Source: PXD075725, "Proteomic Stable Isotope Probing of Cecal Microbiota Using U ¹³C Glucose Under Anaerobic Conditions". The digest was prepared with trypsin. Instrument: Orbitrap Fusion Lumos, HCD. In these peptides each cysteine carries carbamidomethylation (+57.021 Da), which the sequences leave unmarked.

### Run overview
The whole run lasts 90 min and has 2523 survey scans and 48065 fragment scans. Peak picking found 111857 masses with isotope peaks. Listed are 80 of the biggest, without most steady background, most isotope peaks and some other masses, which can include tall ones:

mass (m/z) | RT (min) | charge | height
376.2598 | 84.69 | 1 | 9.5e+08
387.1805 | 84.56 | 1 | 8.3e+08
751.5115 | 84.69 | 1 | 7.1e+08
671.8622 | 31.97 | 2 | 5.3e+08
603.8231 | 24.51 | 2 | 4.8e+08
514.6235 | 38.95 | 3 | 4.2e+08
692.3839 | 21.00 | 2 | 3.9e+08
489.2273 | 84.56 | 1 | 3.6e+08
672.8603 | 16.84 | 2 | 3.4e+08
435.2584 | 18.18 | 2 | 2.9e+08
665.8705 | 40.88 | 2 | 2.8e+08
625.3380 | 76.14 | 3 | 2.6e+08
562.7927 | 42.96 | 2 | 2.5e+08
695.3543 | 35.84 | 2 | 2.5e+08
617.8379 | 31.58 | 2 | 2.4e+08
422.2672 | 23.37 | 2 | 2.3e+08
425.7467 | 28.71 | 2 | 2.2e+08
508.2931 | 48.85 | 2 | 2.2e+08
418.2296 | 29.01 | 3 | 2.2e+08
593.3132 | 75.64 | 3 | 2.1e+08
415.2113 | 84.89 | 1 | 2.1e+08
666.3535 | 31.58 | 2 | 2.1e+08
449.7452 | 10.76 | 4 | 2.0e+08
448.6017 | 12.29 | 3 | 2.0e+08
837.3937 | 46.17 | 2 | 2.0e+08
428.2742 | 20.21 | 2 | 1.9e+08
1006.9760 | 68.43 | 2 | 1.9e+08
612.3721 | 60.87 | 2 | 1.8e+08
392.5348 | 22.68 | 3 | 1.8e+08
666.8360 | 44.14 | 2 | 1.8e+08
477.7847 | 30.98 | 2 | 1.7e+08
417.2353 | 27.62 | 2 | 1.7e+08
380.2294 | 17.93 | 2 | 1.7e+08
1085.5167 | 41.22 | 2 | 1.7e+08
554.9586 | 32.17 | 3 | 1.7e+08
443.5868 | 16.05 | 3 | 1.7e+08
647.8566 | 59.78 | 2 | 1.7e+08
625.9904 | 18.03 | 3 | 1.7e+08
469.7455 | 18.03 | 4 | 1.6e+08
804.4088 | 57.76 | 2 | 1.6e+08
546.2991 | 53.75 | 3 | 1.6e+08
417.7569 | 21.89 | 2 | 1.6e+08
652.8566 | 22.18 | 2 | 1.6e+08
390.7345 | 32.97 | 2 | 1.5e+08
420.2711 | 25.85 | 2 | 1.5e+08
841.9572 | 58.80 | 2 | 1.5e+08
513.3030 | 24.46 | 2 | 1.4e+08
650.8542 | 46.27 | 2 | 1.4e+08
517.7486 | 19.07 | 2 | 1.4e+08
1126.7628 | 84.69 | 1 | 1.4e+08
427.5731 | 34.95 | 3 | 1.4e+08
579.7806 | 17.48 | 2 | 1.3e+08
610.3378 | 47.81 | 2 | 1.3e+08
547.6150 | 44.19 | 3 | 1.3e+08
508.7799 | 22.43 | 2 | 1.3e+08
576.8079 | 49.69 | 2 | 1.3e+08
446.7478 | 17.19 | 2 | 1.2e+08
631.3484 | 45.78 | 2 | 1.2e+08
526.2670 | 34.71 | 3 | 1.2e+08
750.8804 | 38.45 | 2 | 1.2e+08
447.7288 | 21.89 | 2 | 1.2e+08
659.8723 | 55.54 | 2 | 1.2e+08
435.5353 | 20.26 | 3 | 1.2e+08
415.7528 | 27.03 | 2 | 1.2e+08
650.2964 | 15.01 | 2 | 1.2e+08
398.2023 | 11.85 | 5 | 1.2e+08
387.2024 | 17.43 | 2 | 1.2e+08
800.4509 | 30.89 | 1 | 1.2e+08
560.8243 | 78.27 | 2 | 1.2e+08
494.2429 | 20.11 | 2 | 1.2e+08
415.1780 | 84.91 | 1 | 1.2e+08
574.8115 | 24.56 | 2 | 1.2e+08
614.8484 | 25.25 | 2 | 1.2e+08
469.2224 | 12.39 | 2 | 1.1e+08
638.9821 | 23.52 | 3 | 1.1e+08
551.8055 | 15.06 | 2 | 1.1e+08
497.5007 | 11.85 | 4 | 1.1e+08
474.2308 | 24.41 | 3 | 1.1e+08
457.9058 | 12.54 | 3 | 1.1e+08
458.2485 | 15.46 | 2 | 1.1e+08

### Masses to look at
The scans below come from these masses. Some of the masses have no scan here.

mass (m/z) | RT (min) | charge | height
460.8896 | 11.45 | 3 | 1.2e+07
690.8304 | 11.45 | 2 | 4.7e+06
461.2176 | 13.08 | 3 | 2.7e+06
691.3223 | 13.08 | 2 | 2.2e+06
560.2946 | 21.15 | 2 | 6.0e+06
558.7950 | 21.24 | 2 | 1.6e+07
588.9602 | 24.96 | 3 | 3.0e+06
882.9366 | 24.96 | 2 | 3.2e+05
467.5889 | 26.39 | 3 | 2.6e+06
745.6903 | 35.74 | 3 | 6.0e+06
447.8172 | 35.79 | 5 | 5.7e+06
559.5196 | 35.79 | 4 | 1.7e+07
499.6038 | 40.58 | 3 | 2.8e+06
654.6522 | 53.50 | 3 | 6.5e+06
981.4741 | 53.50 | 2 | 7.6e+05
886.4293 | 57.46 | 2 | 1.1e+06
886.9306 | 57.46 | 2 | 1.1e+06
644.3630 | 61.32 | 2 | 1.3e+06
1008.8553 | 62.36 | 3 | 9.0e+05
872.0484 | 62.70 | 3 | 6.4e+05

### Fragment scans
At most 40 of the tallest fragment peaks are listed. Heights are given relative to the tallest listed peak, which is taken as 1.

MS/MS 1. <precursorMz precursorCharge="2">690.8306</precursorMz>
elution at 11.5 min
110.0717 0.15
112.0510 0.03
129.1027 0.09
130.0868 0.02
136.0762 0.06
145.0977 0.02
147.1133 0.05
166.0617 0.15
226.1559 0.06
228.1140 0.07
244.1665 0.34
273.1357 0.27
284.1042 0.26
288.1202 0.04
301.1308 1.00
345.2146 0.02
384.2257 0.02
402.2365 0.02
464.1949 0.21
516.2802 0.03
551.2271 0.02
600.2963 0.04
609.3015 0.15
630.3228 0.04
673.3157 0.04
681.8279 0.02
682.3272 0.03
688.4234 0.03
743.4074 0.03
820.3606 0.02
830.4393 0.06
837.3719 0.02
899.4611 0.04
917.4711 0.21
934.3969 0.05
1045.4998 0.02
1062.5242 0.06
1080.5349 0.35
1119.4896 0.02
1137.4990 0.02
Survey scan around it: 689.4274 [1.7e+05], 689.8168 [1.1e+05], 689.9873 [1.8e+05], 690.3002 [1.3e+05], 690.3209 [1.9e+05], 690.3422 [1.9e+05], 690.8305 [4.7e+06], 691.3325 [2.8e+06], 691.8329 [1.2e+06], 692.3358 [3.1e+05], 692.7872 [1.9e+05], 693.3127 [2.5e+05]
Peak annotations:
ion	m/z
y1 +K	147.1133
y2 +P	244.1665
y3 +T	345.2146
y4 +G	402.2365
y5 +N	516.2802
y6 +N	630.3228
y7 +L	743.4074
y8 +S	830.4393
y9 +S	917.4711
y10 +Y	1080.5349
y11++ +H	609.3015
b2 +YH	301.1308
b3 +Y	464.1949
b4 +S	551.2271
b10	1137.4990
y1-H2O	129.1027
y1-NH3	130.0868
y2-H2O	226.1559
y4-H2O	384.2257
y9-H2O	899.4611
y10-H2O	1062.5242
y11-H2O++	600.2963
b10-H2O	1119.4896
a2	273.1357
prec-H2O++	681.8279
H immonium	110.0717
Y immonium	136.0762
prec-H2O++ 13C	682.3272
Likeliest peptide: YHYSSLNNGTPK (99%)

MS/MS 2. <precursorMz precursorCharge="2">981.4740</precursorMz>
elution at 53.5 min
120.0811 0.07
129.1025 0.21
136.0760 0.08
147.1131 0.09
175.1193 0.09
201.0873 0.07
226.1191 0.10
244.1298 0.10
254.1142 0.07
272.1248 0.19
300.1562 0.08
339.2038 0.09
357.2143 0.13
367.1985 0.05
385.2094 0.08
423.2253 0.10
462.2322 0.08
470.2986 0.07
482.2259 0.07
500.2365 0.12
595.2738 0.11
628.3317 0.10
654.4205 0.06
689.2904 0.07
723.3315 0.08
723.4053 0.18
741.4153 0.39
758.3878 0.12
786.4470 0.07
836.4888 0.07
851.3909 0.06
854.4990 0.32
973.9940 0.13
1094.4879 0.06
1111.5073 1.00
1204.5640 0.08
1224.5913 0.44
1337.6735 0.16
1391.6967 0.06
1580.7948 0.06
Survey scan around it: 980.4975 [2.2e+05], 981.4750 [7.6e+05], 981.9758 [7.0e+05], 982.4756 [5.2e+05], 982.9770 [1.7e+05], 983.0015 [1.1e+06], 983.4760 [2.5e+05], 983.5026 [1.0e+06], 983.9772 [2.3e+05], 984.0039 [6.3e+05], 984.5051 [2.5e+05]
Peak annotations:
ion	m/z
y1 +R	175.1193
y4 +EAS	462.2322
y11	1204.5640
b6	758.3878
Likeliest peptide: LRLEMDSMPQALDEASR (60%); or none of these (40%)

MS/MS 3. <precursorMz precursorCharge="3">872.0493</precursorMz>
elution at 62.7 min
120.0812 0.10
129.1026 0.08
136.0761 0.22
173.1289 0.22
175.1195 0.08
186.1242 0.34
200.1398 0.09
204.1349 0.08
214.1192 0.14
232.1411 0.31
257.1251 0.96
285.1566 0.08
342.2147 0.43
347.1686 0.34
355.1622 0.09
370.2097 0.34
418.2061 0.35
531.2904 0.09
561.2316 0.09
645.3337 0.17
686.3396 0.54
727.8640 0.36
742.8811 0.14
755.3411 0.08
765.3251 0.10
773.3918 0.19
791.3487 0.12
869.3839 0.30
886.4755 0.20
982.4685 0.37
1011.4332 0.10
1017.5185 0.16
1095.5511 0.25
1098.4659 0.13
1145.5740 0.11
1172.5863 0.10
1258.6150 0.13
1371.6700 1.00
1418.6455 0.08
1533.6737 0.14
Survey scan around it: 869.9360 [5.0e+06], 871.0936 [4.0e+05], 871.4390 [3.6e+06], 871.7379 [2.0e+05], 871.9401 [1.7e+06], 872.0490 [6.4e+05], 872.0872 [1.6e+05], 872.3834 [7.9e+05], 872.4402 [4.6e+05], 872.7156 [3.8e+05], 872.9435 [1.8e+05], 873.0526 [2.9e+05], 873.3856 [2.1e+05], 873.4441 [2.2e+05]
Peak annotations:
ion	m/z
y1 +R	175.1195
y7	791.3487
y9 +GY	1011.4332
y10 +S	1098.4659
a2	173.1289
F immonium	120.0812
Y immonium	136.0761
Likeliest peptide: SICGN[Deamidated]GKPLYDYFSGYNGDQMAR (50%); or none of these (50%)

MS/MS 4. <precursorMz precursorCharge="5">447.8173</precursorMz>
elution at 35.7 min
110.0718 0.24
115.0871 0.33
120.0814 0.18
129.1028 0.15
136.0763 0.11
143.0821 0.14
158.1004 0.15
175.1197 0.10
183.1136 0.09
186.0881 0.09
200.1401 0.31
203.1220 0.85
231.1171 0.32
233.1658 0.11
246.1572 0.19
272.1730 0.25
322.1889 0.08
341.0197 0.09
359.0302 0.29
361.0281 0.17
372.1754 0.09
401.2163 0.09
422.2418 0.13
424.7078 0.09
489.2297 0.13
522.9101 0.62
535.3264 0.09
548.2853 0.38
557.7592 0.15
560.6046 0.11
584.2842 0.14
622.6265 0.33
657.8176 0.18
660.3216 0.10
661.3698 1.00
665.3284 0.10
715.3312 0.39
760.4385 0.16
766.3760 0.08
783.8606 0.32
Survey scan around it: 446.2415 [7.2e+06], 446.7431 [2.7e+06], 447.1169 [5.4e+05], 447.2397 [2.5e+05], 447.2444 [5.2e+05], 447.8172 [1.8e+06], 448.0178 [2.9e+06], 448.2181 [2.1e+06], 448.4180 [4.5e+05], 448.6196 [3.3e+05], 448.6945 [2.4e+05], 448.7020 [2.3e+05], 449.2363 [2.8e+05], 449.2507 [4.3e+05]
Peak annotations:
ion	m/z
y1 +R	175.1197
y2 +A	246.1572
y7++	424.7078
y8++ +E	489.2297
y9++ +H	557.7592
y9+++	372.1754
y11++ +TV	657.8176
y12++ +D	715.3312
y13++ +H	783.8606
y13+++	522.9101
y14+++ +I	560.6046
y15+++ +A	584.2842
y16+++ +D	622.6265
y17+++ +L	660.3216
b2 +AA	143.0821
a2	115.0871
int AN	186.0881
int AIH	322.1889
H immonium	110.0718
Likeliest peptide: AANLDAIHDTVHEMARDEAR (99%)

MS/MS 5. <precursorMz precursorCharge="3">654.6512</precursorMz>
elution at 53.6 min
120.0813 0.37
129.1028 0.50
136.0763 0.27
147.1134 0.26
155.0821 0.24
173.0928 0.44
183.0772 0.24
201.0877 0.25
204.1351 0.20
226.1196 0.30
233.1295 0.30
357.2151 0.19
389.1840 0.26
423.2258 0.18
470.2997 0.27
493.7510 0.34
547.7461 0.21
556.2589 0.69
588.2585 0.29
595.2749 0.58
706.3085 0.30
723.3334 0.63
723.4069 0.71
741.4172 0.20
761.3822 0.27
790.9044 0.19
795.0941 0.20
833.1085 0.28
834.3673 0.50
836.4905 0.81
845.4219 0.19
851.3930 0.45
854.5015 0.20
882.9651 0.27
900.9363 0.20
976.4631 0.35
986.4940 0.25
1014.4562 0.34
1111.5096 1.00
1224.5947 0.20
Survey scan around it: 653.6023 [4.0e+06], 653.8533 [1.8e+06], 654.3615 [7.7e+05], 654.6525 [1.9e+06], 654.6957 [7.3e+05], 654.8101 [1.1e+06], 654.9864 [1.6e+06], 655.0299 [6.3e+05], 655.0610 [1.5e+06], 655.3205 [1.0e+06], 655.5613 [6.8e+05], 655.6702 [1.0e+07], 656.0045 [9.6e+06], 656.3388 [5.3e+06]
Peak annotations:
ion	m/z
y7	761.3822
y9 +PQ	986.4940
y9++	493.7510
b7	845.4219
b8 +M	976.4631
Likeliest peptide: LRLEMDSMPQALDEASR (60%); or none of these (40%)

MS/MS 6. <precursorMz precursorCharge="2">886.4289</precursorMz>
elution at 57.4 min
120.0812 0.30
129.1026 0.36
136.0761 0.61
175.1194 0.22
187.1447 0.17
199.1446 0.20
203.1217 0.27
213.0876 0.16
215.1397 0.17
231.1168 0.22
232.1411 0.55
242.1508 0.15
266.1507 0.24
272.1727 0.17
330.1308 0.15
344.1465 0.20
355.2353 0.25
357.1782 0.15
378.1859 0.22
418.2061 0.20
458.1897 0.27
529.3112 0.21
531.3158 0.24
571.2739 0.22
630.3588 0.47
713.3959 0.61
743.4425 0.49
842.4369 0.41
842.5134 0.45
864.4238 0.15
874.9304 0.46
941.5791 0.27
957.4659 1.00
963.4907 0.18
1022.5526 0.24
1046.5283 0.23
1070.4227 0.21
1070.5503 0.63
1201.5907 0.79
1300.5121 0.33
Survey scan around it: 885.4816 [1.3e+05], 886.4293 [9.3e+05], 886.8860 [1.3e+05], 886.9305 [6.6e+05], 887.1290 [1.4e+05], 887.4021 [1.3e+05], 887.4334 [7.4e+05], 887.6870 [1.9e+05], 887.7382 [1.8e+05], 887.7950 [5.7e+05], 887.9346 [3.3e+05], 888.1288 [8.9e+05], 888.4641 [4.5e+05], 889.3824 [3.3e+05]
Peak annotations:
ion	m/z
y1 +R	175.1194
y2 +G	232.1411
y4 +AD	418.2061
y7 +PVV	713.3959
y8 +E	842.4369
y9 +D	957.4659
y10 +I	1070.5503
y11 +M	1201.5907
b3 +GAI	242.1508
b4 +D	357.1782
b6 +DV	571.2739
int DDV	330.1308
int IDD	344.1465
Likeliest peptide: GAIDDVMIDEPVVADGR (99%)

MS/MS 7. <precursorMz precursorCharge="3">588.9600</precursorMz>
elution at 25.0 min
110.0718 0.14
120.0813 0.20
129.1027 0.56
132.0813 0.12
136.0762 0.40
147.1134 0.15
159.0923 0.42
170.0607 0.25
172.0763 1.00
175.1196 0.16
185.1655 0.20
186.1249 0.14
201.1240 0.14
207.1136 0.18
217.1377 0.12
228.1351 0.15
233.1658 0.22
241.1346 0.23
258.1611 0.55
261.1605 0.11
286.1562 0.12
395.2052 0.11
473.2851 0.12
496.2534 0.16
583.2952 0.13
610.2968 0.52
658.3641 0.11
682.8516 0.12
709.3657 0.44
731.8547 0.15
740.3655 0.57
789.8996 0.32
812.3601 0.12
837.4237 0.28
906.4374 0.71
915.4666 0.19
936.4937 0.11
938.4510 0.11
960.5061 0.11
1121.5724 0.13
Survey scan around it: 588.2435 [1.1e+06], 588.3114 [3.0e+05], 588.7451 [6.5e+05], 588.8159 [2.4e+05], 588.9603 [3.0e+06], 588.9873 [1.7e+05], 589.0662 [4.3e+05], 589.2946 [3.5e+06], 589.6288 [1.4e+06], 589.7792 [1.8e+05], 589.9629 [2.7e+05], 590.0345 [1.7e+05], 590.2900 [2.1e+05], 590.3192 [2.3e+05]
Peak annotations:
ion	m/z
y1 +R	175.1196
y3 +GY	395.2052
y4 +T	496.2534
y5 +N	610.2968
y6 +V	709.3657
y7 +Q	837.4237
y8 +V	936.4937
y10 +GQ	1121.5724
y12++ +DK	682.8516
y13++ +D	740.3655
y14++ +V	789.8996
b2 +WV	286.1562
y13-NH3++	731.8547
b7-NH3	812.3601
a2	258.1611
int KG	186.1249
int QV	228.1351
Y immonium	136.0762
W immonium	159.0923
Likeliest peptide: WVDDKGQVQVNTGYR (99%)

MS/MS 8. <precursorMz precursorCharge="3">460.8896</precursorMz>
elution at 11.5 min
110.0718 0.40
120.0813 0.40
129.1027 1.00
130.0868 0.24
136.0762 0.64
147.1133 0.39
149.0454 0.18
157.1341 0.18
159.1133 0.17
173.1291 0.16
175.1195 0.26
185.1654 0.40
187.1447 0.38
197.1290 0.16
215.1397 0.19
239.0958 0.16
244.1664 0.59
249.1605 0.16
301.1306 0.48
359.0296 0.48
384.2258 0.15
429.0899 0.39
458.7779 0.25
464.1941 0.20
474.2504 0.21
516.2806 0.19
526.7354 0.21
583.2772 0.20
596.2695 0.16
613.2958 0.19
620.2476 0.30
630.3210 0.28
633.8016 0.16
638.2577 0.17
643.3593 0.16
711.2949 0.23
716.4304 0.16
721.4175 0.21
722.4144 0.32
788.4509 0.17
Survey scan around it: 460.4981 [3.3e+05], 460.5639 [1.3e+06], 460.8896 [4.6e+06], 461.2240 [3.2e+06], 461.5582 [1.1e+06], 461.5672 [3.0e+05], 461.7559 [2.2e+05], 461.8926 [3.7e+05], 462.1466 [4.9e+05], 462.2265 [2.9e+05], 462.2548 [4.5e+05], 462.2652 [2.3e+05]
The same neutral mass as scan 1, at another charge and at about the same time. Recurring here: scan 1's b2, b3, y1, y2, y5 and y6.
Peak annotations:
ion	m/z
y1 +K	147.1133
y2 +P	244.1664
y5 +NGT	516.2806
y6 +N	630.3210
b2 +YH	301.1306
b3 +Y	464.1941
b5 +SS	638.2577
y1-H2O	129.1027
y1-NH3	130.0868
y4-H2O	384.2258
y6-NH3	613.2958
b5-H2O	620.2476
H immonium	110.0718
Y immonium	136.0762
Likeliest peptide: YHYSSLNNGTPK (99%)

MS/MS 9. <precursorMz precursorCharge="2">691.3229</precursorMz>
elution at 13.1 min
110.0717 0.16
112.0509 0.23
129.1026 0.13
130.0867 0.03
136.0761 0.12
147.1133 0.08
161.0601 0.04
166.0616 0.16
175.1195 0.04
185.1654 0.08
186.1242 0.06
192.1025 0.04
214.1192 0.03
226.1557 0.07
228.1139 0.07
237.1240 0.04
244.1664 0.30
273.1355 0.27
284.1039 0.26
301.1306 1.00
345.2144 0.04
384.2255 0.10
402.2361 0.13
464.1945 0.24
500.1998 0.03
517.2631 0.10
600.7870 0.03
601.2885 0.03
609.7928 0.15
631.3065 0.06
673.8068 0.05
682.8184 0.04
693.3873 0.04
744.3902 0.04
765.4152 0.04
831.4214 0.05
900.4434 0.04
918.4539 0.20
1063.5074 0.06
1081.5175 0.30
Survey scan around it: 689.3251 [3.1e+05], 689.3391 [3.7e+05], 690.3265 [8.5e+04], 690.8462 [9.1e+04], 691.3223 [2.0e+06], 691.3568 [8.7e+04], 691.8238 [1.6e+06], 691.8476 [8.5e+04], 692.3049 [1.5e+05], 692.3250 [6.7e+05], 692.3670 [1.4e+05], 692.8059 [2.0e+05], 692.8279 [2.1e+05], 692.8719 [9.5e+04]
Compared with scan 8, the neutral mass is about 0.98 Da heavier. Shared peaks include that scan's b2, b3, y1 and y2. Shifted by that mass: that scan's y5 to 517.2631, y6 to 631.3065.
Peak annotations:
ion	m/z
y1 +K	147.1133
y2 +P	244.1664
y3 +T	345.2144
y4 +G	402.2361
y5 +N[Deamidated]	517.2631
y6 +N	631.3065
y7 +L	744.3902
y8 +S	831.4214
y9 +S	918.4539
y10 +Y	1081.5175
y11++ +H	609.7928
b2 +YH	301.1306
b3 +Y	464.1945
y1-H2O	129.1026
y1-NH3	130.0867
y2-H2O	226.1557
y4-H2O	384.2255
y9-H2O	900.4434
y10-H2O	1063.5074
y11-H2O++	600.7870
a2	273.1355
prec-NH3++	682.8184
H immonium	110.0717
Y immonium	136.0761
y11-H2O++ 13C	601.2885
Likeliest peptide: YHYSSLNN[Deamidated]GTPK (99%)

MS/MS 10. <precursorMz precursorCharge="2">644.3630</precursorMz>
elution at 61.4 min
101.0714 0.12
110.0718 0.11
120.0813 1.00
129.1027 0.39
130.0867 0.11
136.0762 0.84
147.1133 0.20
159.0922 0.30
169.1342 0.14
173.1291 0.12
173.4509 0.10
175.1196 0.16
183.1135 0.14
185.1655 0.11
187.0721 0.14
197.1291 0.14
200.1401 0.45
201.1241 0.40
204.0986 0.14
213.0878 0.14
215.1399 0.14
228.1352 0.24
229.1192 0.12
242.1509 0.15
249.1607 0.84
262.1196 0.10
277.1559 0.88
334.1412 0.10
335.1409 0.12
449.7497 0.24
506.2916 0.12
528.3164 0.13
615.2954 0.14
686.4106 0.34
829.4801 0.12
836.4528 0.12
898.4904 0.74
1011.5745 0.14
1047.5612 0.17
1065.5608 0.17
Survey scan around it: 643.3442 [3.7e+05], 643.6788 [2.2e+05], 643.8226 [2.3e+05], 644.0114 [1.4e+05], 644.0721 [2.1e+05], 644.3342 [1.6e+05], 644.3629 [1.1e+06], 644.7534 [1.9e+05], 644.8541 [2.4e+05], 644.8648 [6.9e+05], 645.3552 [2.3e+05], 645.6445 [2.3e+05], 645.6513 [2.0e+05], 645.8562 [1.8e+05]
Peak annotations:
ion	m/z
y1 +K	147.1133
y6	686.4106
y8 +PD	898.4904
y8++	449.7497
y9 +L	1011.5745
y9++	506.2916
b2 +YL	277.1559
y1-H2O	129.1027
y1-NH3	130.0867
a2	249.1607
int PV-CO	169.1342
int PV	197.1291
int VE-CO	201.1241
int PD	213.0878
int TL	215.1399
int VE	229.1192
Y immonium	136.0762
Likeliest peptide: YLLPDPVETLK (85%); or none of these (15%)

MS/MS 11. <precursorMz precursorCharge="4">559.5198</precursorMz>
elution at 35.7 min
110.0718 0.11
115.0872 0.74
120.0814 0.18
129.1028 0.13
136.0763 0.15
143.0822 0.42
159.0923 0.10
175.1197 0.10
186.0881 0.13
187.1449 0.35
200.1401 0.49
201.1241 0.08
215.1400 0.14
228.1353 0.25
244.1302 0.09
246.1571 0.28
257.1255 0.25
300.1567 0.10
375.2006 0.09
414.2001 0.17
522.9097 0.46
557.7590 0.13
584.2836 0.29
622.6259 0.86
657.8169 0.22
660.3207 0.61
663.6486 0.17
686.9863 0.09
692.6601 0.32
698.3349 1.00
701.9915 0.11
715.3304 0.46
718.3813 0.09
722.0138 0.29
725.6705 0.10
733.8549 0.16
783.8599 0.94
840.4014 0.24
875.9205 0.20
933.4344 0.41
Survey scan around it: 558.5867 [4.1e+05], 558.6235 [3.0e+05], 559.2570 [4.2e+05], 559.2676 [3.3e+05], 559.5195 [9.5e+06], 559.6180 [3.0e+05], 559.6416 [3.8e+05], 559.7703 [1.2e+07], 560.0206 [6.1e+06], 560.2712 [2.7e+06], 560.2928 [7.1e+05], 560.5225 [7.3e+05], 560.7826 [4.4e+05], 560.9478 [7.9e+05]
The same neutral mass as scan 4, at another charge and at about the same time. Shared peaks include scan 4's y9++, y11++, y12++, y13++, y13+++, y15+++, y16+++ and y17+++.
Peak annotations:
ion	m/z
y1 +R	175.1197
y2 +A	246.1571
y3 +E	375.2006
y9++	557.7590
y11++ +TV	657.8169
y12++ +D	715.3304
y13++ +H	783.8599
y13+++	522.9097
y14++ +I	840.4014
y15++ +A	875.9205
y15+++	584.2836
y16++ +D	933.4344
y16+++	622.6259
y17+++ +L	660.3207
y18+++ +N	698.3349
y19+++ +A	722.0138
b2 +AA	143.0822
b3 +N	257.1255
a2	115.0872
int AN	186.0881
int NL-CO	200.1401
int TV	201.1241
int NL	228.1353
int LDA	300.1567
int ANLD	414.2001
H immonium	110.0718
Likeliest peptide: AANLDAIHDTVHEMARDEAR (99%)

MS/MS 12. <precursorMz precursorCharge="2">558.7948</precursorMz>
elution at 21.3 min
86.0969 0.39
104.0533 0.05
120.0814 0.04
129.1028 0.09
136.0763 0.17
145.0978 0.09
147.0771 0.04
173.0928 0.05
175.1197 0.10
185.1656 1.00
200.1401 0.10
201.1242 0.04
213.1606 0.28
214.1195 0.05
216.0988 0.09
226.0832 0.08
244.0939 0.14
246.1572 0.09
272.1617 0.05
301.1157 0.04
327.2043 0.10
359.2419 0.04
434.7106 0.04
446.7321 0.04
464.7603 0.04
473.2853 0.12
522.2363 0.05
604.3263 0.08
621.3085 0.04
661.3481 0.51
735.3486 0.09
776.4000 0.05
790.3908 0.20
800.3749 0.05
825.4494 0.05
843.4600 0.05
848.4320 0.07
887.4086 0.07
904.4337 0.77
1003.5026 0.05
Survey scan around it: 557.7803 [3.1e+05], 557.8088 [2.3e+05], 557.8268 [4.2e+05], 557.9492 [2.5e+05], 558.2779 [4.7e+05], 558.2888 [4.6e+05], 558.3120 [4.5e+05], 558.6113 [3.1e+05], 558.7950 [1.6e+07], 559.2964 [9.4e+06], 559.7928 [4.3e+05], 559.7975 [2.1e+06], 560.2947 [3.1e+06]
Peak annotations:
ion	m/z
y1 +R	175.1197
y2 +A	246.1572
y3 +I	359.2419
y4 +N	473.2853
y5 +M	604.3263
y6 +G	661.3481
y7 +E	790.3908
y8 +N	904.4337
y9 +V	1003.5026
b2 +LV	213.1606
b3 +N	327.2043
y8-NH3	887.4086
a2	185.1656
int VN	214.1195
int NE-CO	216.0988
int NE-H2O	226.0832
int NE	244.0939
int NEG	301.1157
L/I immonium	86.0969
M immonium	104.0533
Likeliest peptide: LVNEGMNIAR (99%)

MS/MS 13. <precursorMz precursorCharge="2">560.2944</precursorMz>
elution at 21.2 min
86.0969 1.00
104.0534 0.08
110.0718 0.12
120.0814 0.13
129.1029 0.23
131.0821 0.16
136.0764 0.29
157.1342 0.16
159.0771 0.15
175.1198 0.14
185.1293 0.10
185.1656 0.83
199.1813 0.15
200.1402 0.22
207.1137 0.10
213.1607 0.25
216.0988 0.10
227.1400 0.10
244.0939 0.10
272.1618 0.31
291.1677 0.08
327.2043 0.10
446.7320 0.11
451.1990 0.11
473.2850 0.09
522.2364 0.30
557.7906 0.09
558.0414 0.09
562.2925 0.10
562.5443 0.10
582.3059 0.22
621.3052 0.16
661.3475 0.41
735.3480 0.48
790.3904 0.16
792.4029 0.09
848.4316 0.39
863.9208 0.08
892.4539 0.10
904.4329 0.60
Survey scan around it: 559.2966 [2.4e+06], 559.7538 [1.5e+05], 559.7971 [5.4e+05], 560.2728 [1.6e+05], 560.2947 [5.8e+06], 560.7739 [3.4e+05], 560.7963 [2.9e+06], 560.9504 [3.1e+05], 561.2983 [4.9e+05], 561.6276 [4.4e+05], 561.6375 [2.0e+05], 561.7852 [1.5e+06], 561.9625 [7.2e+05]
Peak annotations:
ion	m/z
y1 +R	175.1198
y4 +NIA	473.2850
y6 +GM	661.3475
y7 +E	790.3904
y8 +N	904.4329
b2 +LV	213.1607
b3 +N	327.2043
a2	185.1656
int IA-CO	157.1342
int IA	185.1293
int NE-CO	216.0988
int NE	244.0939
L/I immonium	86.0969
M immonium	104.0534
Likeliest peptide: LVNEGMNIAR at M+3 (90%)

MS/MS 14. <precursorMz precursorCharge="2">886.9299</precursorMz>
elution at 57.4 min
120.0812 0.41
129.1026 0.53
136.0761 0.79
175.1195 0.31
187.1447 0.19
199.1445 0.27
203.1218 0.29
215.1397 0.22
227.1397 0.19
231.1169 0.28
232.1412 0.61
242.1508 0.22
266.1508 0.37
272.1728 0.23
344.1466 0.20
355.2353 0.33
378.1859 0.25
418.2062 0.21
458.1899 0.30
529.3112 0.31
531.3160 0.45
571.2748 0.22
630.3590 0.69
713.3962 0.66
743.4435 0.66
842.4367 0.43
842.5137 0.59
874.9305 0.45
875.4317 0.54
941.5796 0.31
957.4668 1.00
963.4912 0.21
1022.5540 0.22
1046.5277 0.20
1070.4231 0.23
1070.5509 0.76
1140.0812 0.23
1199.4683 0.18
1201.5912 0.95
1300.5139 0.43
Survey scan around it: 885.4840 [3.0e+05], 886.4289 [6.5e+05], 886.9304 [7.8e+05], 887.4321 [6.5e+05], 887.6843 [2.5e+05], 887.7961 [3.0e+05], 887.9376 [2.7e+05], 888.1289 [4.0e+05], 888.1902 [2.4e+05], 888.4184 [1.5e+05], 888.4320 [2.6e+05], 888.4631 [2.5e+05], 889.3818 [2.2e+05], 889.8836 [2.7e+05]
Peak annotations:
ion	m/z
y1 +R	175.1195
y2 +G	232.1412
y4 +AD	418.2062
y7 +PVV	713.3962
y8 +E	842.4367
y9 +D	957.4668
y10 +I	1070.5509
y11 +M	1201.5912
b3 +GAI	242.1508
b6 +DDV	571.2748
int IDD	344.1466
Likeliest peptide: GAIDDVMIDEPVVADGR at M+1 (99%)

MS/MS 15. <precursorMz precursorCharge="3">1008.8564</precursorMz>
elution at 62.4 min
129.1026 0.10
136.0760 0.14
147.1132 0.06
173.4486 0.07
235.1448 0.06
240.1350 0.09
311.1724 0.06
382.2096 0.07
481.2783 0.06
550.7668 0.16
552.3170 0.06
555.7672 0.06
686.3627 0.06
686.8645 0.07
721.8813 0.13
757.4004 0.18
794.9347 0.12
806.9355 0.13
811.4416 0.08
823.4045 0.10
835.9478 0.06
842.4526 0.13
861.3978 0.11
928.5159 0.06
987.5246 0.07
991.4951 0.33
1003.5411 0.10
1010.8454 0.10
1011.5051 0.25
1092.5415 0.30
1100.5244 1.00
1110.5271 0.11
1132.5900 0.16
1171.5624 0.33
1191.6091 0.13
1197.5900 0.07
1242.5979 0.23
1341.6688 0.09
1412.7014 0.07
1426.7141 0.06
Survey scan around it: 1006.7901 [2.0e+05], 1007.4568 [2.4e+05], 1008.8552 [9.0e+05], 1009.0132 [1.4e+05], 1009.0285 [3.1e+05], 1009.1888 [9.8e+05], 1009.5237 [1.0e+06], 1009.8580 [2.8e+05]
Peak annotations:
ion	m/z
y1 +K	147.1132
y9	861.3978
y12 +PAA	1100.5244
y12++	550.7668
y13 +A	1171.5624
y14 +A	1242.5979
y15 +V	1341.6688
y16 +A	1412.7014
y23++	1011.5051
b9	1003.5411
b10 +E	1132.5900
b13++ +PAA	686.3627
b14++ +A	721.8813
b15++ +A	757.4004
b16++ +V	806.9355
b17++ +A	842.4526
y1-H2O	129.1026
int PAA	240.1350
int PAAA	311.1724
int PAAAA	382.2096
int PAAAAV	481.2783
Y immonium	136.0760
b13++ 13C	686.8645
Likeliest peptide: AILKDEYGIEPAAAAVAVAAPAAGGAAEAEEK (90%)

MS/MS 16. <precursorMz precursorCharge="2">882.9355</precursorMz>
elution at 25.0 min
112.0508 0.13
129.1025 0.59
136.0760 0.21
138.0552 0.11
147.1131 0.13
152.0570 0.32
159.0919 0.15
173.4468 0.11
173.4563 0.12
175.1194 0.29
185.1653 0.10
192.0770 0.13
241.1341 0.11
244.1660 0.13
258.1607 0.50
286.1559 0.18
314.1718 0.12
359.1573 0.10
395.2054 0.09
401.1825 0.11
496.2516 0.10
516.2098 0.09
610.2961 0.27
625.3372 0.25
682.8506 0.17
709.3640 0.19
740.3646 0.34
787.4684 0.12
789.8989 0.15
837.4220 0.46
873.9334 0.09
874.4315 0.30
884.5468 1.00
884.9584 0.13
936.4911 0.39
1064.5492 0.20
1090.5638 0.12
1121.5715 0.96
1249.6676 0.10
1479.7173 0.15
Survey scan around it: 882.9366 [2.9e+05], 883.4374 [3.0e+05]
Same neutral mass as scan 7, in a different charge state and at about the same time. Recurring here: that scan's y5, y6, y7, y8, y10, y12++, y13++ and y14++.
Peak annotations:
ion	m/z
y1 +R	175.1194
y3 +GY	395.2054
y4 +T	496.2516
y5 +N	610.2961
y6 +V	709.3640
y7 +Q	837.4220
y8 +V	936.4911
y9 +Q	1064.5492
y10 +G	1121.5715
y11 +K	1249.6676
y11++	625.3372
y12++ +D	682.8506
y13 +D	1479.7173
y13++	740.3646
y14++ +V	789.8989
b2 +WV	286.1559
b3 +D	401.1825
b4 +D	516.2098
a2	258.1607
prec-H2O++	873.9334
prec-NH3++	874.4315
int DDK	359.1573
Y immonium	136.0760
W immonium	159.0919
Likeliest peptide: WVDDKGQVQVNTGYR (99%)

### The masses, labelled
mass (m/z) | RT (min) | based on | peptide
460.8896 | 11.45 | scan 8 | YHYSSLNNGTPK
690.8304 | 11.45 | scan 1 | YHYSSLNNGTPK
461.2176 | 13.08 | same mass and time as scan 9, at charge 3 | YHYSSLNN[Deamidated]GTPK
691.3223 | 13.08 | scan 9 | YHYSSLNN[Deamidated]GTPK
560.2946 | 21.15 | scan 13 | LVNEGMNIAR at M+3
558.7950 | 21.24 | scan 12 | LVNEGMNIAR
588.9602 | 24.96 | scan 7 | WVDDKGQVQVNTGYR
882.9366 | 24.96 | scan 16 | WVDDKGQVQVNTGYR
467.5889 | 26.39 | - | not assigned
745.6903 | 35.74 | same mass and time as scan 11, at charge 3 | AANLDAIHDTVHEMARDEAR
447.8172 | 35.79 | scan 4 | AANLDAIHDTVHEMARDEAR
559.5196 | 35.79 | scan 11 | AANLDAIHDTVHEMARDEAR
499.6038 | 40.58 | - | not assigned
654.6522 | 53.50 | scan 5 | LRLEMDSMPQALDEASR (uncertain)
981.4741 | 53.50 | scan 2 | LRLEMDSMPQALDEASR (uncertain)
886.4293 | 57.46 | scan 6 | GAIDDVMIDEPVVADGR
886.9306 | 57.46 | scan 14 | GAIDDVMIDEPVVADGR at M+1
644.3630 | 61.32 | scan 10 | YLLPDPVETLK
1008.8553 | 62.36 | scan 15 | AILKDEYGIEPAAAAVAVAAPAAGGAAEAEEK
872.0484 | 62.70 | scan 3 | SICGN[Deamidated]GKPLYDYFSGYNGDQMAR (only a guess)